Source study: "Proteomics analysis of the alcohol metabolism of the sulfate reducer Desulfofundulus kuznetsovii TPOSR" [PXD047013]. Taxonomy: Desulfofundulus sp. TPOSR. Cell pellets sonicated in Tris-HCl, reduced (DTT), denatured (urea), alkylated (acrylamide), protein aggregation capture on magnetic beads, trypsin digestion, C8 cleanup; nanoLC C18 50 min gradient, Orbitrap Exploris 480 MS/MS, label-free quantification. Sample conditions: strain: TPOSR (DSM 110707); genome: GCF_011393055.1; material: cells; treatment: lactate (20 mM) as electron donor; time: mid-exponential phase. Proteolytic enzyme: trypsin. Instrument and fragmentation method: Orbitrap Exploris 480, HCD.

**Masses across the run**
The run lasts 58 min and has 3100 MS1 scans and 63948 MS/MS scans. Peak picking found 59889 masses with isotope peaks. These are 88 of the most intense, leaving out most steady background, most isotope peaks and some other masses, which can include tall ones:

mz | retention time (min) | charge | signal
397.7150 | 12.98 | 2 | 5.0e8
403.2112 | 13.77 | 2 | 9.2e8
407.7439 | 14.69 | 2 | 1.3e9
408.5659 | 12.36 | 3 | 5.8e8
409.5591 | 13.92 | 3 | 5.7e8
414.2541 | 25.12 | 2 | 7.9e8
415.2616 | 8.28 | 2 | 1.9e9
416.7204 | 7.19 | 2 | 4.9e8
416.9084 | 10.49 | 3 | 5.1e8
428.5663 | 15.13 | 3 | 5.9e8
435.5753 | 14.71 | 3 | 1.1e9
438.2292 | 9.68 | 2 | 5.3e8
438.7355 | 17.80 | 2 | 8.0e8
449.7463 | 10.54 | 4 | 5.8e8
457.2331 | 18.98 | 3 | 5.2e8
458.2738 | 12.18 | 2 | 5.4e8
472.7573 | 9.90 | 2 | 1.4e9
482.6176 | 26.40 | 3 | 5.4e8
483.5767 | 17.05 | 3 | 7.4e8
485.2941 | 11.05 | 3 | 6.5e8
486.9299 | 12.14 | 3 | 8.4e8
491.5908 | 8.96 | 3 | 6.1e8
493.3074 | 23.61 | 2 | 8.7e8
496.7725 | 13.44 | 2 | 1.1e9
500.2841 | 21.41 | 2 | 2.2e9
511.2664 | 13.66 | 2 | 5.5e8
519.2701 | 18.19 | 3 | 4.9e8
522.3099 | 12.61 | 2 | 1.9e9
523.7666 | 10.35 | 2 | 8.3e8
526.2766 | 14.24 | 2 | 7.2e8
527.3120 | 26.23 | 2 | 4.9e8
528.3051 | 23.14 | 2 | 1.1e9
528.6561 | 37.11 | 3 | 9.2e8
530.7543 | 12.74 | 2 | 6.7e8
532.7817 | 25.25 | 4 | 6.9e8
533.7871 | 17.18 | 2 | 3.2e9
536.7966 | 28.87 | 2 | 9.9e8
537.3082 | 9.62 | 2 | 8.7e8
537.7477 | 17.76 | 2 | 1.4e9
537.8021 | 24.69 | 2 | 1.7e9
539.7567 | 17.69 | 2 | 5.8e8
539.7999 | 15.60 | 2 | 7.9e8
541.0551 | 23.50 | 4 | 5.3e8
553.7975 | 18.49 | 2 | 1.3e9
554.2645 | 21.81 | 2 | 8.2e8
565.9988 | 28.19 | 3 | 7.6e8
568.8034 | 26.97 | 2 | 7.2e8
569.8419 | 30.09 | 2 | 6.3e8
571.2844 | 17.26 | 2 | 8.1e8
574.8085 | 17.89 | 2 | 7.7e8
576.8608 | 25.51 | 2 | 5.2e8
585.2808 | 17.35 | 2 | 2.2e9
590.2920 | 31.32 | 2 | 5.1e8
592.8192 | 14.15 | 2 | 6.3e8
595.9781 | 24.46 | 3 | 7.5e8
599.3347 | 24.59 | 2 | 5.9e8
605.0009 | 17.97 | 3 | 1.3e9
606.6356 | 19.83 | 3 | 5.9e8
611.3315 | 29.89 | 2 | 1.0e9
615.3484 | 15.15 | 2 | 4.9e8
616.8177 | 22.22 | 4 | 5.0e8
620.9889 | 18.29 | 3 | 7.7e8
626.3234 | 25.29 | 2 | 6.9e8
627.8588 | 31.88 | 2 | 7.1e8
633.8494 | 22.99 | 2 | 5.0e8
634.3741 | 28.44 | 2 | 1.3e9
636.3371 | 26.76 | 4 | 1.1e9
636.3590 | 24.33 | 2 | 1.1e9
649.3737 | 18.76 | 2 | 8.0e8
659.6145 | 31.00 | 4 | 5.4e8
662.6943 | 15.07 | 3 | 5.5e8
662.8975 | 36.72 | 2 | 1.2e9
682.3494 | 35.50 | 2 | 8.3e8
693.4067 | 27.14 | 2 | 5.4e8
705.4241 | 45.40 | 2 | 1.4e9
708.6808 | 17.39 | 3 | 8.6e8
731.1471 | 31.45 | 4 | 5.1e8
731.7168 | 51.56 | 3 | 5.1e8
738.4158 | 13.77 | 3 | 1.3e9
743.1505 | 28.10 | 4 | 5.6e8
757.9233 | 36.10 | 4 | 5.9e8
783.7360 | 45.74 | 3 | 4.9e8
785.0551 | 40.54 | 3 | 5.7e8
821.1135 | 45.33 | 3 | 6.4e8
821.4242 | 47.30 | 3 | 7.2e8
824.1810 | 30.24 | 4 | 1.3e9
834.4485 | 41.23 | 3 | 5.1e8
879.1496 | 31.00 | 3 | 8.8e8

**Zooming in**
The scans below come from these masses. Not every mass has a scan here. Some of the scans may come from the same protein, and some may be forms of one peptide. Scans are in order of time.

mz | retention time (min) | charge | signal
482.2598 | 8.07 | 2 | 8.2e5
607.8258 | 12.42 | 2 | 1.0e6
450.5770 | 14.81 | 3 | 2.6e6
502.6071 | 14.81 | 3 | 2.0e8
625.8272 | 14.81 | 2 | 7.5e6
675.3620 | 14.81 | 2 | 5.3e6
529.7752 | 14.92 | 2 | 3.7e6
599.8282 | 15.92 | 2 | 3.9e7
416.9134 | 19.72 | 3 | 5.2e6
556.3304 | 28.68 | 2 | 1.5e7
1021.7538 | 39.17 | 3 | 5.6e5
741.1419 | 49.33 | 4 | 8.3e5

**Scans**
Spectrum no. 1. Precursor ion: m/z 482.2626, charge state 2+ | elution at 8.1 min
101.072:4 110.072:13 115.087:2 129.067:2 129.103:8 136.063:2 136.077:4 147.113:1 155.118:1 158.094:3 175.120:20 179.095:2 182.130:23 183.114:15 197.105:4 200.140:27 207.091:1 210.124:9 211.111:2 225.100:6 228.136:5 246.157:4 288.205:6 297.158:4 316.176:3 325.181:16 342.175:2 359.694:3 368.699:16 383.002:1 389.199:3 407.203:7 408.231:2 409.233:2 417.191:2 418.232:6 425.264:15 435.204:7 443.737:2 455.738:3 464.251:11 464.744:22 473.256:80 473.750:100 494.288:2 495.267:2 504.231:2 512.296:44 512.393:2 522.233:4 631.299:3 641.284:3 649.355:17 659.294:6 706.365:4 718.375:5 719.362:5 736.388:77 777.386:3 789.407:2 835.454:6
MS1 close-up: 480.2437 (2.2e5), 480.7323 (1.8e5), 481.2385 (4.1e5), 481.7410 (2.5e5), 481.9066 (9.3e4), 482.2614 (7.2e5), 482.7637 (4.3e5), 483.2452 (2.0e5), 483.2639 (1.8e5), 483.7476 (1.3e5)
Likeliest peptide: QVSHSHIR
Match probability: 0.99
From: Large ribosomal subunit protein bL28 (rpmB, A0A1M6KG55, Desulfofundulus thermosubterraneus)
Ions assigned:
m/z 175.120: y1
m/z 288.205: y2
m/z 425.264: y3
m/z 512.296: y4
m/z 649.355: y5
m/z 325.181: y5(2+)
m/z 736.388: y6
m/z 368.699: y6(2+)
m/z 835.454: y7
m/z 418.232: y7(2+)
m/z 228.136: b2
m/z 789.407: b7
m/z 158.094: y1-NH3
m/z 494.288: y4-H2O
m/z 495.267: y4-NH3
m/z 316.176: y5-H2O(2+)
m/z 718.375: y6-H2O
m/z 719.362: y6-NH3
m/z 359.694: y6-H2O(2+)
m/z 210.124: b2-H2O
m/z 211.111: b2-NH3
m/z 297.158: b3-H2O
m/z 435.204: b4-NH3
m/z 522.233: b5-NH3
m/z 659.294: b6-NH3
m/z 101.072: a1
m/z 200.140: a2
m/z 473.256: prec-H2O(2+)
m/z 473.750: prec-NH3(2+)
m/z 197.105: int. SH-CO
m/z 225.100: int. SH
m/z 110.072: immonium H

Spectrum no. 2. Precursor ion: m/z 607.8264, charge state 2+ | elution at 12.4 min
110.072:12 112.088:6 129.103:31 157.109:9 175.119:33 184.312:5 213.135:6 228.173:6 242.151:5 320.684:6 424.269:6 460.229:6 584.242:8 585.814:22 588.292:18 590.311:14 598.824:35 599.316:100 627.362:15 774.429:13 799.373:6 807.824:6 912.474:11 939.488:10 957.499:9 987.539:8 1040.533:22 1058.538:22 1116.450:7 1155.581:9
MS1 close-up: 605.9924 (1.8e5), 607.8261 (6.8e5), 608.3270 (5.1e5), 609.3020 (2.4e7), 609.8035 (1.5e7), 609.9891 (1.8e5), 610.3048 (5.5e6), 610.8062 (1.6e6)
Likeliest peptide: RTW(+15.99)QPNLQR
Match probability: 0.90
From: Large ribosomal subunit protein bL28 (rpmB, A0A1M6KG55, Desulfofundulus thermosubterraneus)
Ions assigned:
m/z 175.119: y1
m/z 627.362: y5
m/z 957.499: y7
m/z 1058.538: y8
m/z 460.229: b3
m/z 588.292: b4
m/z 799.373: b6
m/z 912.474: b7
m/z 1040.533: b8
m/z 157.109: y1-H2O
m/z 598.824: prec-H2O(2+)
m/z 599.316: prec-NH3(2+)
m/z 242.151: int. LQ
m/z 112.088: immonium R-NH3

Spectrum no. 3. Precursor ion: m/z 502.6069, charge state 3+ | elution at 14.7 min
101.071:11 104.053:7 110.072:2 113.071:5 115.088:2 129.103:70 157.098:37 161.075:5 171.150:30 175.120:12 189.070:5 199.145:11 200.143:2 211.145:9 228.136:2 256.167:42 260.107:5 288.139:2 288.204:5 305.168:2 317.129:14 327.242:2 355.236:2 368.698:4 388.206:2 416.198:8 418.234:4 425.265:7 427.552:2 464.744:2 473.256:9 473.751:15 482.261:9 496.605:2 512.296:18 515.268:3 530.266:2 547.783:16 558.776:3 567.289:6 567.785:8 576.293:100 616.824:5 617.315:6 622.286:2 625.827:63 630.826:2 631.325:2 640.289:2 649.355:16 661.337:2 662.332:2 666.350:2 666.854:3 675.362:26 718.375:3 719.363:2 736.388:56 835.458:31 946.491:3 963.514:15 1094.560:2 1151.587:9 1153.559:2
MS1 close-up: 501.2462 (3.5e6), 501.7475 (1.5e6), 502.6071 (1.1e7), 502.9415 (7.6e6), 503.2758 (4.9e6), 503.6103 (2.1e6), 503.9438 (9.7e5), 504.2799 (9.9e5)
Relative to scan 1, the neutral mass is about 542.29 Da heavier. The peaks in common include that scan's y2, y3, y4, y5, y6, y6(2+), y7 and y7(2+).
Likeliest peptide: GVVVGMQVSHSHIR
Match probability: 0.99
From: Large ribosomal subunit protein bL28 (rpmB, A0A1M6KG55, Desulfofundulus thermosubterraneus)
Ions assigned:
m/z 175.120: y1
m/z 288.204: y2
m/z 425.265: y3
m/z 512.296: y4
m/z 649.355: y5
m/z 736.388: y6
m/z 368.698: y6(2+)
m/z 835.458: y7
m/z 418.234: y7(2+)
m/z 963.514: y8
m/z 482.261: y8(2+)
m/z 1094.560: y9
m/z 547.783: y9(2+)
m/z 1151.587: y10
m/z 576.293: y10(2+)
m/z 625.827: y11(2+)
m/z 675.362: y12(2+)
m/z 157.098: b2
m/z 256.167: b3
m/z 355.236: b4
m/z 666.350: b13(2+)
m/z 718.375: y6-H2O
m/z 719.363: y6-NH3
m/z 946.491: y8-NH3
m/z 473.256: y8-H2O(2+)
m/z 473.751: y8-NH3(2+)
m/z 567.289: y10-H2O(2+)
m/z 567.785: y10-NH3(2+)
m/z 616.824: y11-H2O(2+)
m/z 617.315: y11-NH3(2+)
m/z 666.854: y12-NH3(2+)
m/z 129.103: a2
m/z 327.242: a4
m/z 496.605: prec-H2O(3+)
m/z 161.075: int. GM-CO
m/z 171.150: int. VV-CO
m/z 189.070: int. GM
m/z 199.145: int. VV
m/z 228.136: int. QV
m/z 260.107: int. MQ
m/z 288.139: int. VGM
m/z 317.129: int. GMQ
m/z 416.198: int. VGMQ
m/z 101.071: immonium Q
m/z 104.053: immonium M
m/z 110.072: immonium H

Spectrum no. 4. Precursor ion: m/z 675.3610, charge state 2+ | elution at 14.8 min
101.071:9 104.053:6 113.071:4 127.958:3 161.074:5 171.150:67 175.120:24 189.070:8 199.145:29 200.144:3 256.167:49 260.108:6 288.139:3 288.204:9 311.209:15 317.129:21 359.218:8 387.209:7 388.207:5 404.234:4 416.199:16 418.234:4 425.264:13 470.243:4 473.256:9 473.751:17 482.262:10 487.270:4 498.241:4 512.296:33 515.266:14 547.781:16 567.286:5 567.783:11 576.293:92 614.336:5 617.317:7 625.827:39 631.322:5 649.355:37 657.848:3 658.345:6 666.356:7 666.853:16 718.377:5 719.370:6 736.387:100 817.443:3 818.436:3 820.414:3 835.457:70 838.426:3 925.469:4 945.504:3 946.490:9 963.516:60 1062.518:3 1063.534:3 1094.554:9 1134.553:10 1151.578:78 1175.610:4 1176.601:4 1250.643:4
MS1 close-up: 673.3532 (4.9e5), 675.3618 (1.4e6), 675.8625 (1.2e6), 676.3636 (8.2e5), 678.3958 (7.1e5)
Relative to scan 3, the neutral mass is about 156.09 Da lighter. The two peak together, so the shorter may have broken off the longer in the ion source. Recurring here: scan 3's y7(2+), y8, y8(2+), y9, y9(2+), y10, y10(2+) and y11(2+). Shifted by that mass: scan 3's b4 to 199.145 (b2 here).
Likeliest peptide: VVGMQVSHSHIR
Match probability: 0.99
From: Large ribosomal subunit protein bL28 (rpmB, A0A1M6KG55, Desulfofundulus thermosubterraneus)
Ions assigned:
m/z 175.120: y1
m/z 288.204: y2
m/z 425.264: y3
m/z 512.296: y4
m/z 649.355: y5
m/z 736.387: y6
m/z 835.457: y7
m/z 418.234: y7(2+)
m/z 963.516: y8
m/z 482.262: y8(2+)
m/z 1094.554: y9
m/z 547.781: y9(2+)
m/z 1151.578: y10
m/z 576.293: y10(2+)
m/z 1250.643: y11
m/z 625.827: y11(2+)
m/z 199.145: b2
m/z 256.167: b3
m/z 387.209: b4
m/z 515.266: b5
m/z 614.336: b6
m/z 838.426: b8
m/z 1062.518: b10
m/z 1175.610: b11
m/z 718.377: y6-H2O
m/z 817.443: y7-H2O
m/z 818.436: y7-NH3
m/z 945.504: y8-H2O
m/z 946.490: y8-NH3
m/z 473.256: y8-H2O(2+)
m/z 473.751: y8-NH3(2+)
m/z 1134.553: y10-NH3
m/z 567.286: y10-H2O(2+)
m/z 567.783: y10-NH3(2+)
m/z 617.317: y11-NH3(2+)
m/z 498.241: b5-NH3
m/z 820.414: b8-H2O
m/z 171.150: a2
m/z 487.270: a5
m/z 666.356: prec-H2O(2+)
m/z 666.853: prec-NH3(2+)
m/z 161.074: int. GM-CO
m/z 189.070: int. GM
m/z 260.108: int. MQ
m/z 288.139: int. VGM
m/z 317.129: int. GMQ
m/z 416.199: int. VGMQ
m/z 101.071: immonium Q
m/z 104.053: immonium M

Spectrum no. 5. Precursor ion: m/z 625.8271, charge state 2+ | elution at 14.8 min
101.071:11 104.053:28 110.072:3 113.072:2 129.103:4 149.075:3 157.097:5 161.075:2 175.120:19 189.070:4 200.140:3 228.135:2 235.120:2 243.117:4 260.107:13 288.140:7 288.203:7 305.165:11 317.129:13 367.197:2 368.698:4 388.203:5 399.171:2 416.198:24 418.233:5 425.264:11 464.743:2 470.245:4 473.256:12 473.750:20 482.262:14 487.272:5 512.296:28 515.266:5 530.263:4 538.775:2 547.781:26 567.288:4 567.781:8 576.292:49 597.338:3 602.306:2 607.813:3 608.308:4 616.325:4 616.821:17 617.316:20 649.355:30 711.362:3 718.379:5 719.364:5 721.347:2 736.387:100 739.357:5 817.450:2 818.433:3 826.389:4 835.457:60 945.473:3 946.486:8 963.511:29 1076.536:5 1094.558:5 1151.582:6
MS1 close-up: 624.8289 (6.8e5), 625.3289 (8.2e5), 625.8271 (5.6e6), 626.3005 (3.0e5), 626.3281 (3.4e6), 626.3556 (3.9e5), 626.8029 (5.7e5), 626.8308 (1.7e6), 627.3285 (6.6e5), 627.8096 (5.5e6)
Compared with scan 4, this peptide measures about 99.07 Da lighter. The two peak together, so the shorter may have broken off the longer in the ion source. Shared peaks include that scan's y7, y7(2+), y8, y8(2+), y9, y9(2+), y10 and y10(2+). Moved by the same mass: scan 4's b3 to 157.097 (b2 here), b4 to 288.140 (b3 here), b5 to 416.198 (b4 here), b6 to 515.266 (b5 here), b8 to 739.357 (b7 here).
Likeliest peptide: VGMQVSHSHIR
Match probability: 0.99
From: Large ribosomal subunit protein bL28 (rpmB, A0A1M6KG55, Desulfofundulus thermosubterraneus)
Ions assigned:
m/z 175.120: y1
m/z 288.203: y2
m/z 425.264: y3
m/z 512.296: y4
m/z 649.355: y5
m/z 736.387: y6
m/z 368.698: y6(2+)
m/z 835.457: y7
m/z 418.233: y7(2+)
m/z 963.511: y8
m/z 482.262: y8(2+)
m/z 1094.558: y9
m/z 547.781: y9(2+)
m/z 1151.582: y10
m/z 576.292: y10(2+)
m/z 157.097: b2
m/z 288.140: b3
m/z 416.198: b4
m/z 515.266: b5
m/z 739.357: b7
m/z 826.389: b8
m/z 1076.536: b10
m/z 538.775: b10(2+)
m/z 718.379: y6-H2O
m/z 719.364: y6-NH3
m/z 817.450: y7-H2O
m/z 818.433: y7-NH3
m/z 946.486: y8-NH3
m/z 473.256: y8-H2O(2+)
m/z 473.750: y8-NH3(2+)
m/z 567.288: y10-H2O(2+)
m/z 567.781: y10-NH3(2+)
m/z 399.171: b4-NH3
m/z 721.347: b7-H2O
m/z 530.263: b10-NH3(2+)
m/z 129.103: a2
m/z 388.203: a4
m/z 487.272: a5
m/z 711.362: a7
m/z 616.821: prec-H2O(2+)
m/z 617.316: prec-NH3(2+)
m/z 161.075: int. GM-CO
m/z 189.070: int. GM
m/z 200.140: int. QV-CO
m/z 228.135: int. QV
m/z 260.107: int. MQ
m/z 317.129: int. GMQ
m/z 101.071: immonium Q
m/z 104.053: immonium M
m/z 110.072: immonium H

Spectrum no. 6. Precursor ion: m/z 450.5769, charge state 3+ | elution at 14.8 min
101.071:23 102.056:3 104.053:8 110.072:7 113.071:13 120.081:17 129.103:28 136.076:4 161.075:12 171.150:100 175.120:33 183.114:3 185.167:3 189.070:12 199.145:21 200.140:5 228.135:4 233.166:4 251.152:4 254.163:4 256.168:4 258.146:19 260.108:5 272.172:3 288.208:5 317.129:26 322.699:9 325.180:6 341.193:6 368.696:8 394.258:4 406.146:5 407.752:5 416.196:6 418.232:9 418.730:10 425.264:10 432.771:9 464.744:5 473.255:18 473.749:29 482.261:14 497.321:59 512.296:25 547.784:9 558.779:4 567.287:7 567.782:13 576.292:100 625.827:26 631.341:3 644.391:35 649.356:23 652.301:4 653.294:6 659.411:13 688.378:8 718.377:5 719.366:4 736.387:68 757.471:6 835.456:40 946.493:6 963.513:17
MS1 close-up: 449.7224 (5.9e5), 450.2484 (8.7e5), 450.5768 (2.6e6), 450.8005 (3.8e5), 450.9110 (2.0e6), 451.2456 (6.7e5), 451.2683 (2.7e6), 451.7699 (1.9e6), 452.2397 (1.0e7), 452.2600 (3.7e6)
The same neutral mass as scan 4, at another charge and at about the same time. Recurring here: that scan's y6, y7, y7(2+), y8, y8(2+), y9(2+), y10(2+) and y11(2+).
Likeliest peptide: VVGMQVSHSHIR
Match probability: 0.99
From: Large ribosomal subunit protein bL28 (rpmB, A0A1M6KG55, Desulfofundulus thermosubterraneus)
Ions assigned:
m/z 175.120: y1
m/z 288.208: y2
m/z 425.264: y3
m/z 512.296: y4
m/z 649.356: y5
m/z 325.180: y5(2+)
m/z 736.387: y6
m/z 368.696: y6(2+)
m/z 835.456: y7
m/z 418.232: y7(2+)
m/z 963.513: y8
m/z 482.261: y8(2+)
m/z 547.784: y9(2+)
m/z 576.292: y10(2+)
m/z 625.827: y11(2+)
m/z 199.145: b2
m/z 256.168: b3
m/z 631.341: y5-H2O
m/z 718.377: y6-H2O
m/z 719.366: y6-NH3
m/z 946.493: y8-NH3
m/z 473.255: y8-H2O(2+)
m/z 473.749: y8-NH3(2+)
m/z 567.287: y10-H2O(2+)
m/z 567.782: y10-NH3(2+)
m/z 171.150: a2
m/z 161.075: int. GM-CO
m/z 189.070: int. GM
m/z 200.140: int. QV-CO
m/z 228.135: int. QV
m/z 251.152: int. HI
m/z 260.108: int. MQ
m/z 317.129: int. GMQ
m/z 416.196: int. VGMQ
m/z 101.071: immonium Q
m/z 104.053: immonium M
m/z 110.072: immonium H
m/z 418.730: y7(2+) 13C

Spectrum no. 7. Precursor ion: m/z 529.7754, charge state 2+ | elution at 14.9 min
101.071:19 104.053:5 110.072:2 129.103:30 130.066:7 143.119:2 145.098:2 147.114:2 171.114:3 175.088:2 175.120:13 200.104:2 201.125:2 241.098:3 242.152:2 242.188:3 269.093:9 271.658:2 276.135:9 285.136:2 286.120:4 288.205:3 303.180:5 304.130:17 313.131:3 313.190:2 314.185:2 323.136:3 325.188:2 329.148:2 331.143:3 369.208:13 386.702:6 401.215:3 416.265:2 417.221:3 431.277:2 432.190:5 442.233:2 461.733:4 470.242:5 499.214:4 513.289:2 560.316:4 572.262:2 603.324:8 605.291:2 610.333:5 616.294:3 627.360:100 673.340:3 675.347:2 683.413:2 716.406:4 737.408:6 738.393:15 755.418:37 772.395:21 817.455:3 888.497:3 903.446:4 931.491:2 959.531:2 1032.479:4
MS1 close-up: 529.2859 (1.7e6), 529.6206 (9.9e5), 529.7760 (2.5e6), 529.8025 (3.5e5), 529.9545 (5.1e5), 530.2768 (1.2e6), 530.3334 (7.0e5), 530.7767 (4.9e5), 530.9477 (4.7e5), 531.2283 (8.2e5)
Relative to scan 2, the neutral mass is about 156.10 Da lighter. Shared peaks include scan 2's y1 and y5. Shifted by that mass: that scan's b3 to 304.130 (b2 here), b4 to 432.190 (b3 here).
Likeliest peptide: TW(+15.99)QPNLQR
Match probability: 0.75
Not ruled out: something unlisted (confidence 0.25)
From: Large ribosomal subunit protein bL28 (rpmB, A0A1M6KG55, Desulfofundulus thermosubterraneus), if the peptide is right
Ions assigned:
m/z 175.120: y1
m/z 303.180: y2
m/z 416.265: y3
m/z 627.360: y5
m/z 314.185: y5(2+)
m/z 755.418: y6
m/z 304.130: b2
m/z 432.190: b3
m/z 610.333: y5-NH3
m/z 738.393: y6-NH3
m/z 286.120: b2-H2O
m/z 276.135: a2
m/z 242.152: int. LQ
m/z 325.188: int. PNL
m/z 331.143: int. W(+15.99)Q
m/z 101.071: immonium Q

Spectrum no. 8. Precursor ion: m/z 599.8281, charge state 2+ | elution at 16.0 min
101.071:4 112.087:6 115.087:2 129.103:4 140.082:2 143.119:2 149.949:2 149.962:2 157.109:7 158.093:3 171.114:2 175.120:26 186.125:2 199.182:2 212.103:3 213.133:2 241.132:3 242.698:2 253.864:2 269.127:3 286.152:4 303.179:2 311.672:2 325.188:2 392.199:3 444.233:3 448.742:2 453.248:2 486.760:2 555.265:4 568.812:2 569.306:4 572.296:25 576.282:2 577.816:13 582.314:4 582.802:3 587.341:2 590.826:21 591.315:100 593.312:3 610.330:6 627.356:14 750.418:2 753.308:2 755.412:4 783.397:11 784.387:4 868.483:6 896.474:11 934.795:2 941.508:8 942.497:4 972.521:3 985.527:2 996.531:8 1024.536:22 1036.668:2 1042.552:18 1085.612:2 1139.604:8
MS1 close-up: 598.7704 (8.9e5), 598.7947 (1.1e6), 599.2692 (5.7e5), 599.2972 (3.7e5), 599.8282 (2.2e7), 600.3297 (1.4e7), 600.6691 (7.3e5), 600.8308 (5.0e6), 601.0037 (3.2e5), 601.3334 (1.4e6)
Compared with scan 2, this peptide measures about 16.00 Da lighter. Shared peaks include scan 2's y1 and y5. Moved by the same mass: that scan's b3 to 444.233, b4 to 572.296, b7 to 896.474, b8 to 1024.536, y7 to 941.508.
Likeliest peptide: RTWQPNLQR
Match probability: 0.99
From: Large ribosomal subunit protein bL28 (rpmB, A0A1M6KG55, Desulfofundulus thermosubterraneus)
Ions assigned:
m/z 175.120: y1
m/z 303.179: y2
m/z 627.356: y5
m/z 755.412: y6
m/z 941.508: y7
m/z 1042.552: y8
m/z 444.233: b3
m/z 572.296: b4
m/z 783.397: b6
m/z 392.199: b6(2+)
m/z 896.474: b7
m/z 448.742: b7(2+)
m/z 1024.536: b8
m/z 157.109: y1-H2O
m/z 158.093: y1-NH3
m/z 286.152: y2-NH3
m/z 610.330: y5-NH3
m/z 241.132: b2-NH3
m/z 555.265: b4-NH3
m/z 868.483: a7
m/z 590.826: prec-H2O(2+)
m/z 591.315: prec-NH3(2+)
m/z 212.103: int. PN
m/z 325.188: int. PNL
m/z 453.248: int. QPNL
m/z 101.071: immonium Q
m/z 112.087: immonium R-NH3

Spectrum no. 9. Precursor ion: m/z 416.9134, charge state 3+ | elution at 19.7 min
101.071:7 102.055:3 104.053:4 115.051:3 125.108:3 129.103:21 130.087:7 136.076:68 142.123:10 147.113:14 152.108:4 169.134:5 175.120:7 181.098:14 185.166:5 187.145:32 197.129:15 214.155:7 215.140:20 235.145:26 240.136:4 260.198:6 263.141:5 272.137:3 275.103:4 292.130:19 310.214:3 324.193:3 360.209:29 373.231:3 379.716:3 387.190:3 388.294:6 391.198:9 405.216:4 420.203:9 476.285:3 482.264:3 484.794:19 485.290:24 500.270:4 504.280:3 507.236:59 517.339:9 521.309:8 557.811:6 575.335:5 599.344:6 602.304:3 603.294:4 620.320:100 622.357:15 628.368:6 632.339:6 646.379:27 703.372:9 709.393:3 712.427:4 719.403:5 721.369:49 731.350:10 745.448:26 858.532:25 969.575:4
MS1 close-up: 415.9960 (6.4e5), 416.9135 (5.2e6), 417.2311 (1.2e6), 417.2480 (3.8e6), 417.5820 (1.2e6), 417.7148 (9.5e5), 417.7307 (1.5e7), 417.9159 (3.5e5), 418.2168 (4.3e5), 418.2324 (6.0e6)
Likeliest peptide: unassigned

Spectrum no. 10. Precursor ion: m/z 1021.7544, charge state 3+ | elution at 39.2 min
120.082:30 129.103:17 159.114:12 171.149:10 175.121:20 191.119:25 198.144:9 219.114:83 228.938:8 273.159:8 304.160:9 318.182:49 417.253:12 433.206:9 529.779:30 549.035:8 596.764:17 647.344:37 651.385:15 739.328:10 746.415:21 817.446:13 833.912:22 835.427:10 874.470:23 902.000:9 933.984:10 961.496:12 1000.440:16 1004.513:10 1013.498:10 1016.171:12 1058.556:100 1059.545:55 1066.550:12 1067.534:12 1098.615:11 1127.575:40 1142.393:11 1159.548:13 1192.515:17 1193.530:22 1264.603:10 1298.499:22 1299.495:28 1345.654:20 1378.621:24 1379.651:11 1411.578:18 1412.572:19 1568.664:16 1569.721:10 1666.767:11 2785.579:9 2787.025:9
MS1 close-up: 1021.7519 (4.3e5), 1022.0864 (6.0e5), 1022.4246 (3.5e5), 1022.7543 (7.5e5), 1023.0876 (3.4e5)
Likeliest peptide: no peptide assigned

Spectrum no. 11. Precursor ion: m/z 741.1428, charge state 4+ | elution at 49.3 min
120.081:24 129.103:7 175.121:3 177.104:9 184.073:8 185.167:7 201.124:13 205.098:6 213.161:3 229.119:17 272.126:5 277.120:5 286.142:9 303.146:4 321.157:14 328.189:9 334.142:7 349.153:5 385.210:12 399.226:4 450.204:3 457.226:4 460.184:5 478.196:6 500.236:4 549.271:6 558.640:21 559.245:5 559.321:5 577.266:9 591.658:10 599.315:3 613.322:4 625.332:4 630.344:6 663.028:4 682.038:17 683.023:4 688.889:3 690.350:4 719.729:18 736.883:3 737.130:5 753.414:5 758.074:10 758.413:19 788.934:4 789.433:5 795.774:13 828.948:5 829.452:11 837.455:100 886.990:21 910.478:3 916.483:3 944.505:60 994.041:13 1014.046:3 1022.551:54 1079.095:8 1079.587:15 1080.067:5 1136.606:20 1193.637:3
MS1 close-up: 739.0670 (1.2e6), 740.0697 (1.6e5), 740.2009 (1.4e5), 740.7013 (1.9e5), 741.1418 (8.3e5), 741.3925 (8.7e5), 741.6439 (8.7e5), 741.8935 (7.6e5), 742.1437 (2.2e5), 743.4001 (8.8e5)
Likeliest peptide: GSGFEVIDLGVDVPAEKFVEALRETGAR
Match probability: 0.99
From: Methylmalonyl-CoA mutase C-terminal domain-containing protein (SAMN02745219_03409, A0A1M6MDT3, Desulfofundulus thermosubterraneus)
Ions assigned:
m/z 175.121: y1
m/z 688.889: y12(2+)
m/z 753.414: y13(2+)
m/z 788.934: y14(2+)
m/z 837.455: y15(2+)
m/z 558.640: y15(3+)
m/z 886.990: y16(2+)
m/z 591.658: y16(3+)
m/z 944.505: y17(2+)
m/z 994.041: y18(2+)
m/z 663.028: y18(3+)
m/z 1022.551: y19(2+)
m/z 682.038: y19(3+)
m/z 1079.095: y20(2+)
m/z 719.729: y20(3+)
m/z 1136.606: y21(2+)
m/z 758.074: y21(3+)
m/z 795.774: y22(3+)
m/z 349.153: b4
m/z 478.196: b5
m/z 577.266: b6
m/z 690.350: b7
m/z 828.948: y15-NH3(2+)
m/z 1014.046: y19-NH3(2+)
m/z 184.073: b3-H2O
m/z 460.184: b5-H2O
m/z 321.157: a4
m/z 450.204: a5
m/z 549.271: a6
m/z 736.883: prec-NH3(4+)
m/z 177.104: int. GF-CO
m/z 185.167: int. VI-CO
m/z 201.124: int. EV-CO
m/z 205.098: int. GF
m/z 213.161: int. VI
m/z 229.119: int. EV
m/z 272.126: int. GVD
m/z 277.120: int. FE
m/z 286.142: int. DLG
m/z 328.189: int. VID
m/z 334.142: int. GFE
m/z 385.210: int. DLGV
m/z 399.226: int. IDLG
m/z 120.081: immonium F
m/z 737.130: prec-NH3(4+) 13C
m/z 758.413: y21(3+) 13C
m/z 789.433: y14(2+) 13C
m/z 1079.587: y20(2+) 13C

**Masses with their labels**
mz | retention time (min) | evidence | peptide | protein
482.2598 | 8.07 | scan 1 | QVSHSHIR | rpmB
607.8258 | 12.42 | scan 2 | RTW(+15.99)QPNLQR | rpmB
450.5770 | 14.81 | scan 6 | VVGMQVSHSHIR | rpmB
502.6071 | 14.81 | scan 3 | GVVVGMQVSHSHIR | rpmB
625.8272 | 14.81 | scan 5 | VGMQVSHSHIR | rpmB
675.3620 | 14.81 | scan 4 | VVGMQVSHSHIR | rpmB
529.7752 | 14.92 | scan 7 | TW(+15.99)QPNLQR (uncertain) | rpmB, if the peptide is right
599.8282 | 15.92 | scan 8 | RTWQPNLQR | rpmB
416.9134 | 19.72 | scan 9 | unlabelled | -
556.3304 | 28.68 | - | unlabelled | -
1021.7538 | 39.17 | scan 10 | unlabelled | -
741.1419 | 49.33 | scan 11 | GSGFEVIDLGVDVPAEKFVEALRETGAR | Methylmalonyl-CoA mutase C-terminal domain-containing protein (A0A1M6MDT3)

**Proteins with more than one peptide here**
- Scans 1, 2, 3, 4, 5, 6 and 8: 5 peptides of Large ribosomal subunit protein bL28 (rpmB, A0A1M6KG55, Desulfofundulus thermosubterraneus). These scans cover residues 11-24 and 27-35 of its 63 residues. Scan 7 may belong here too.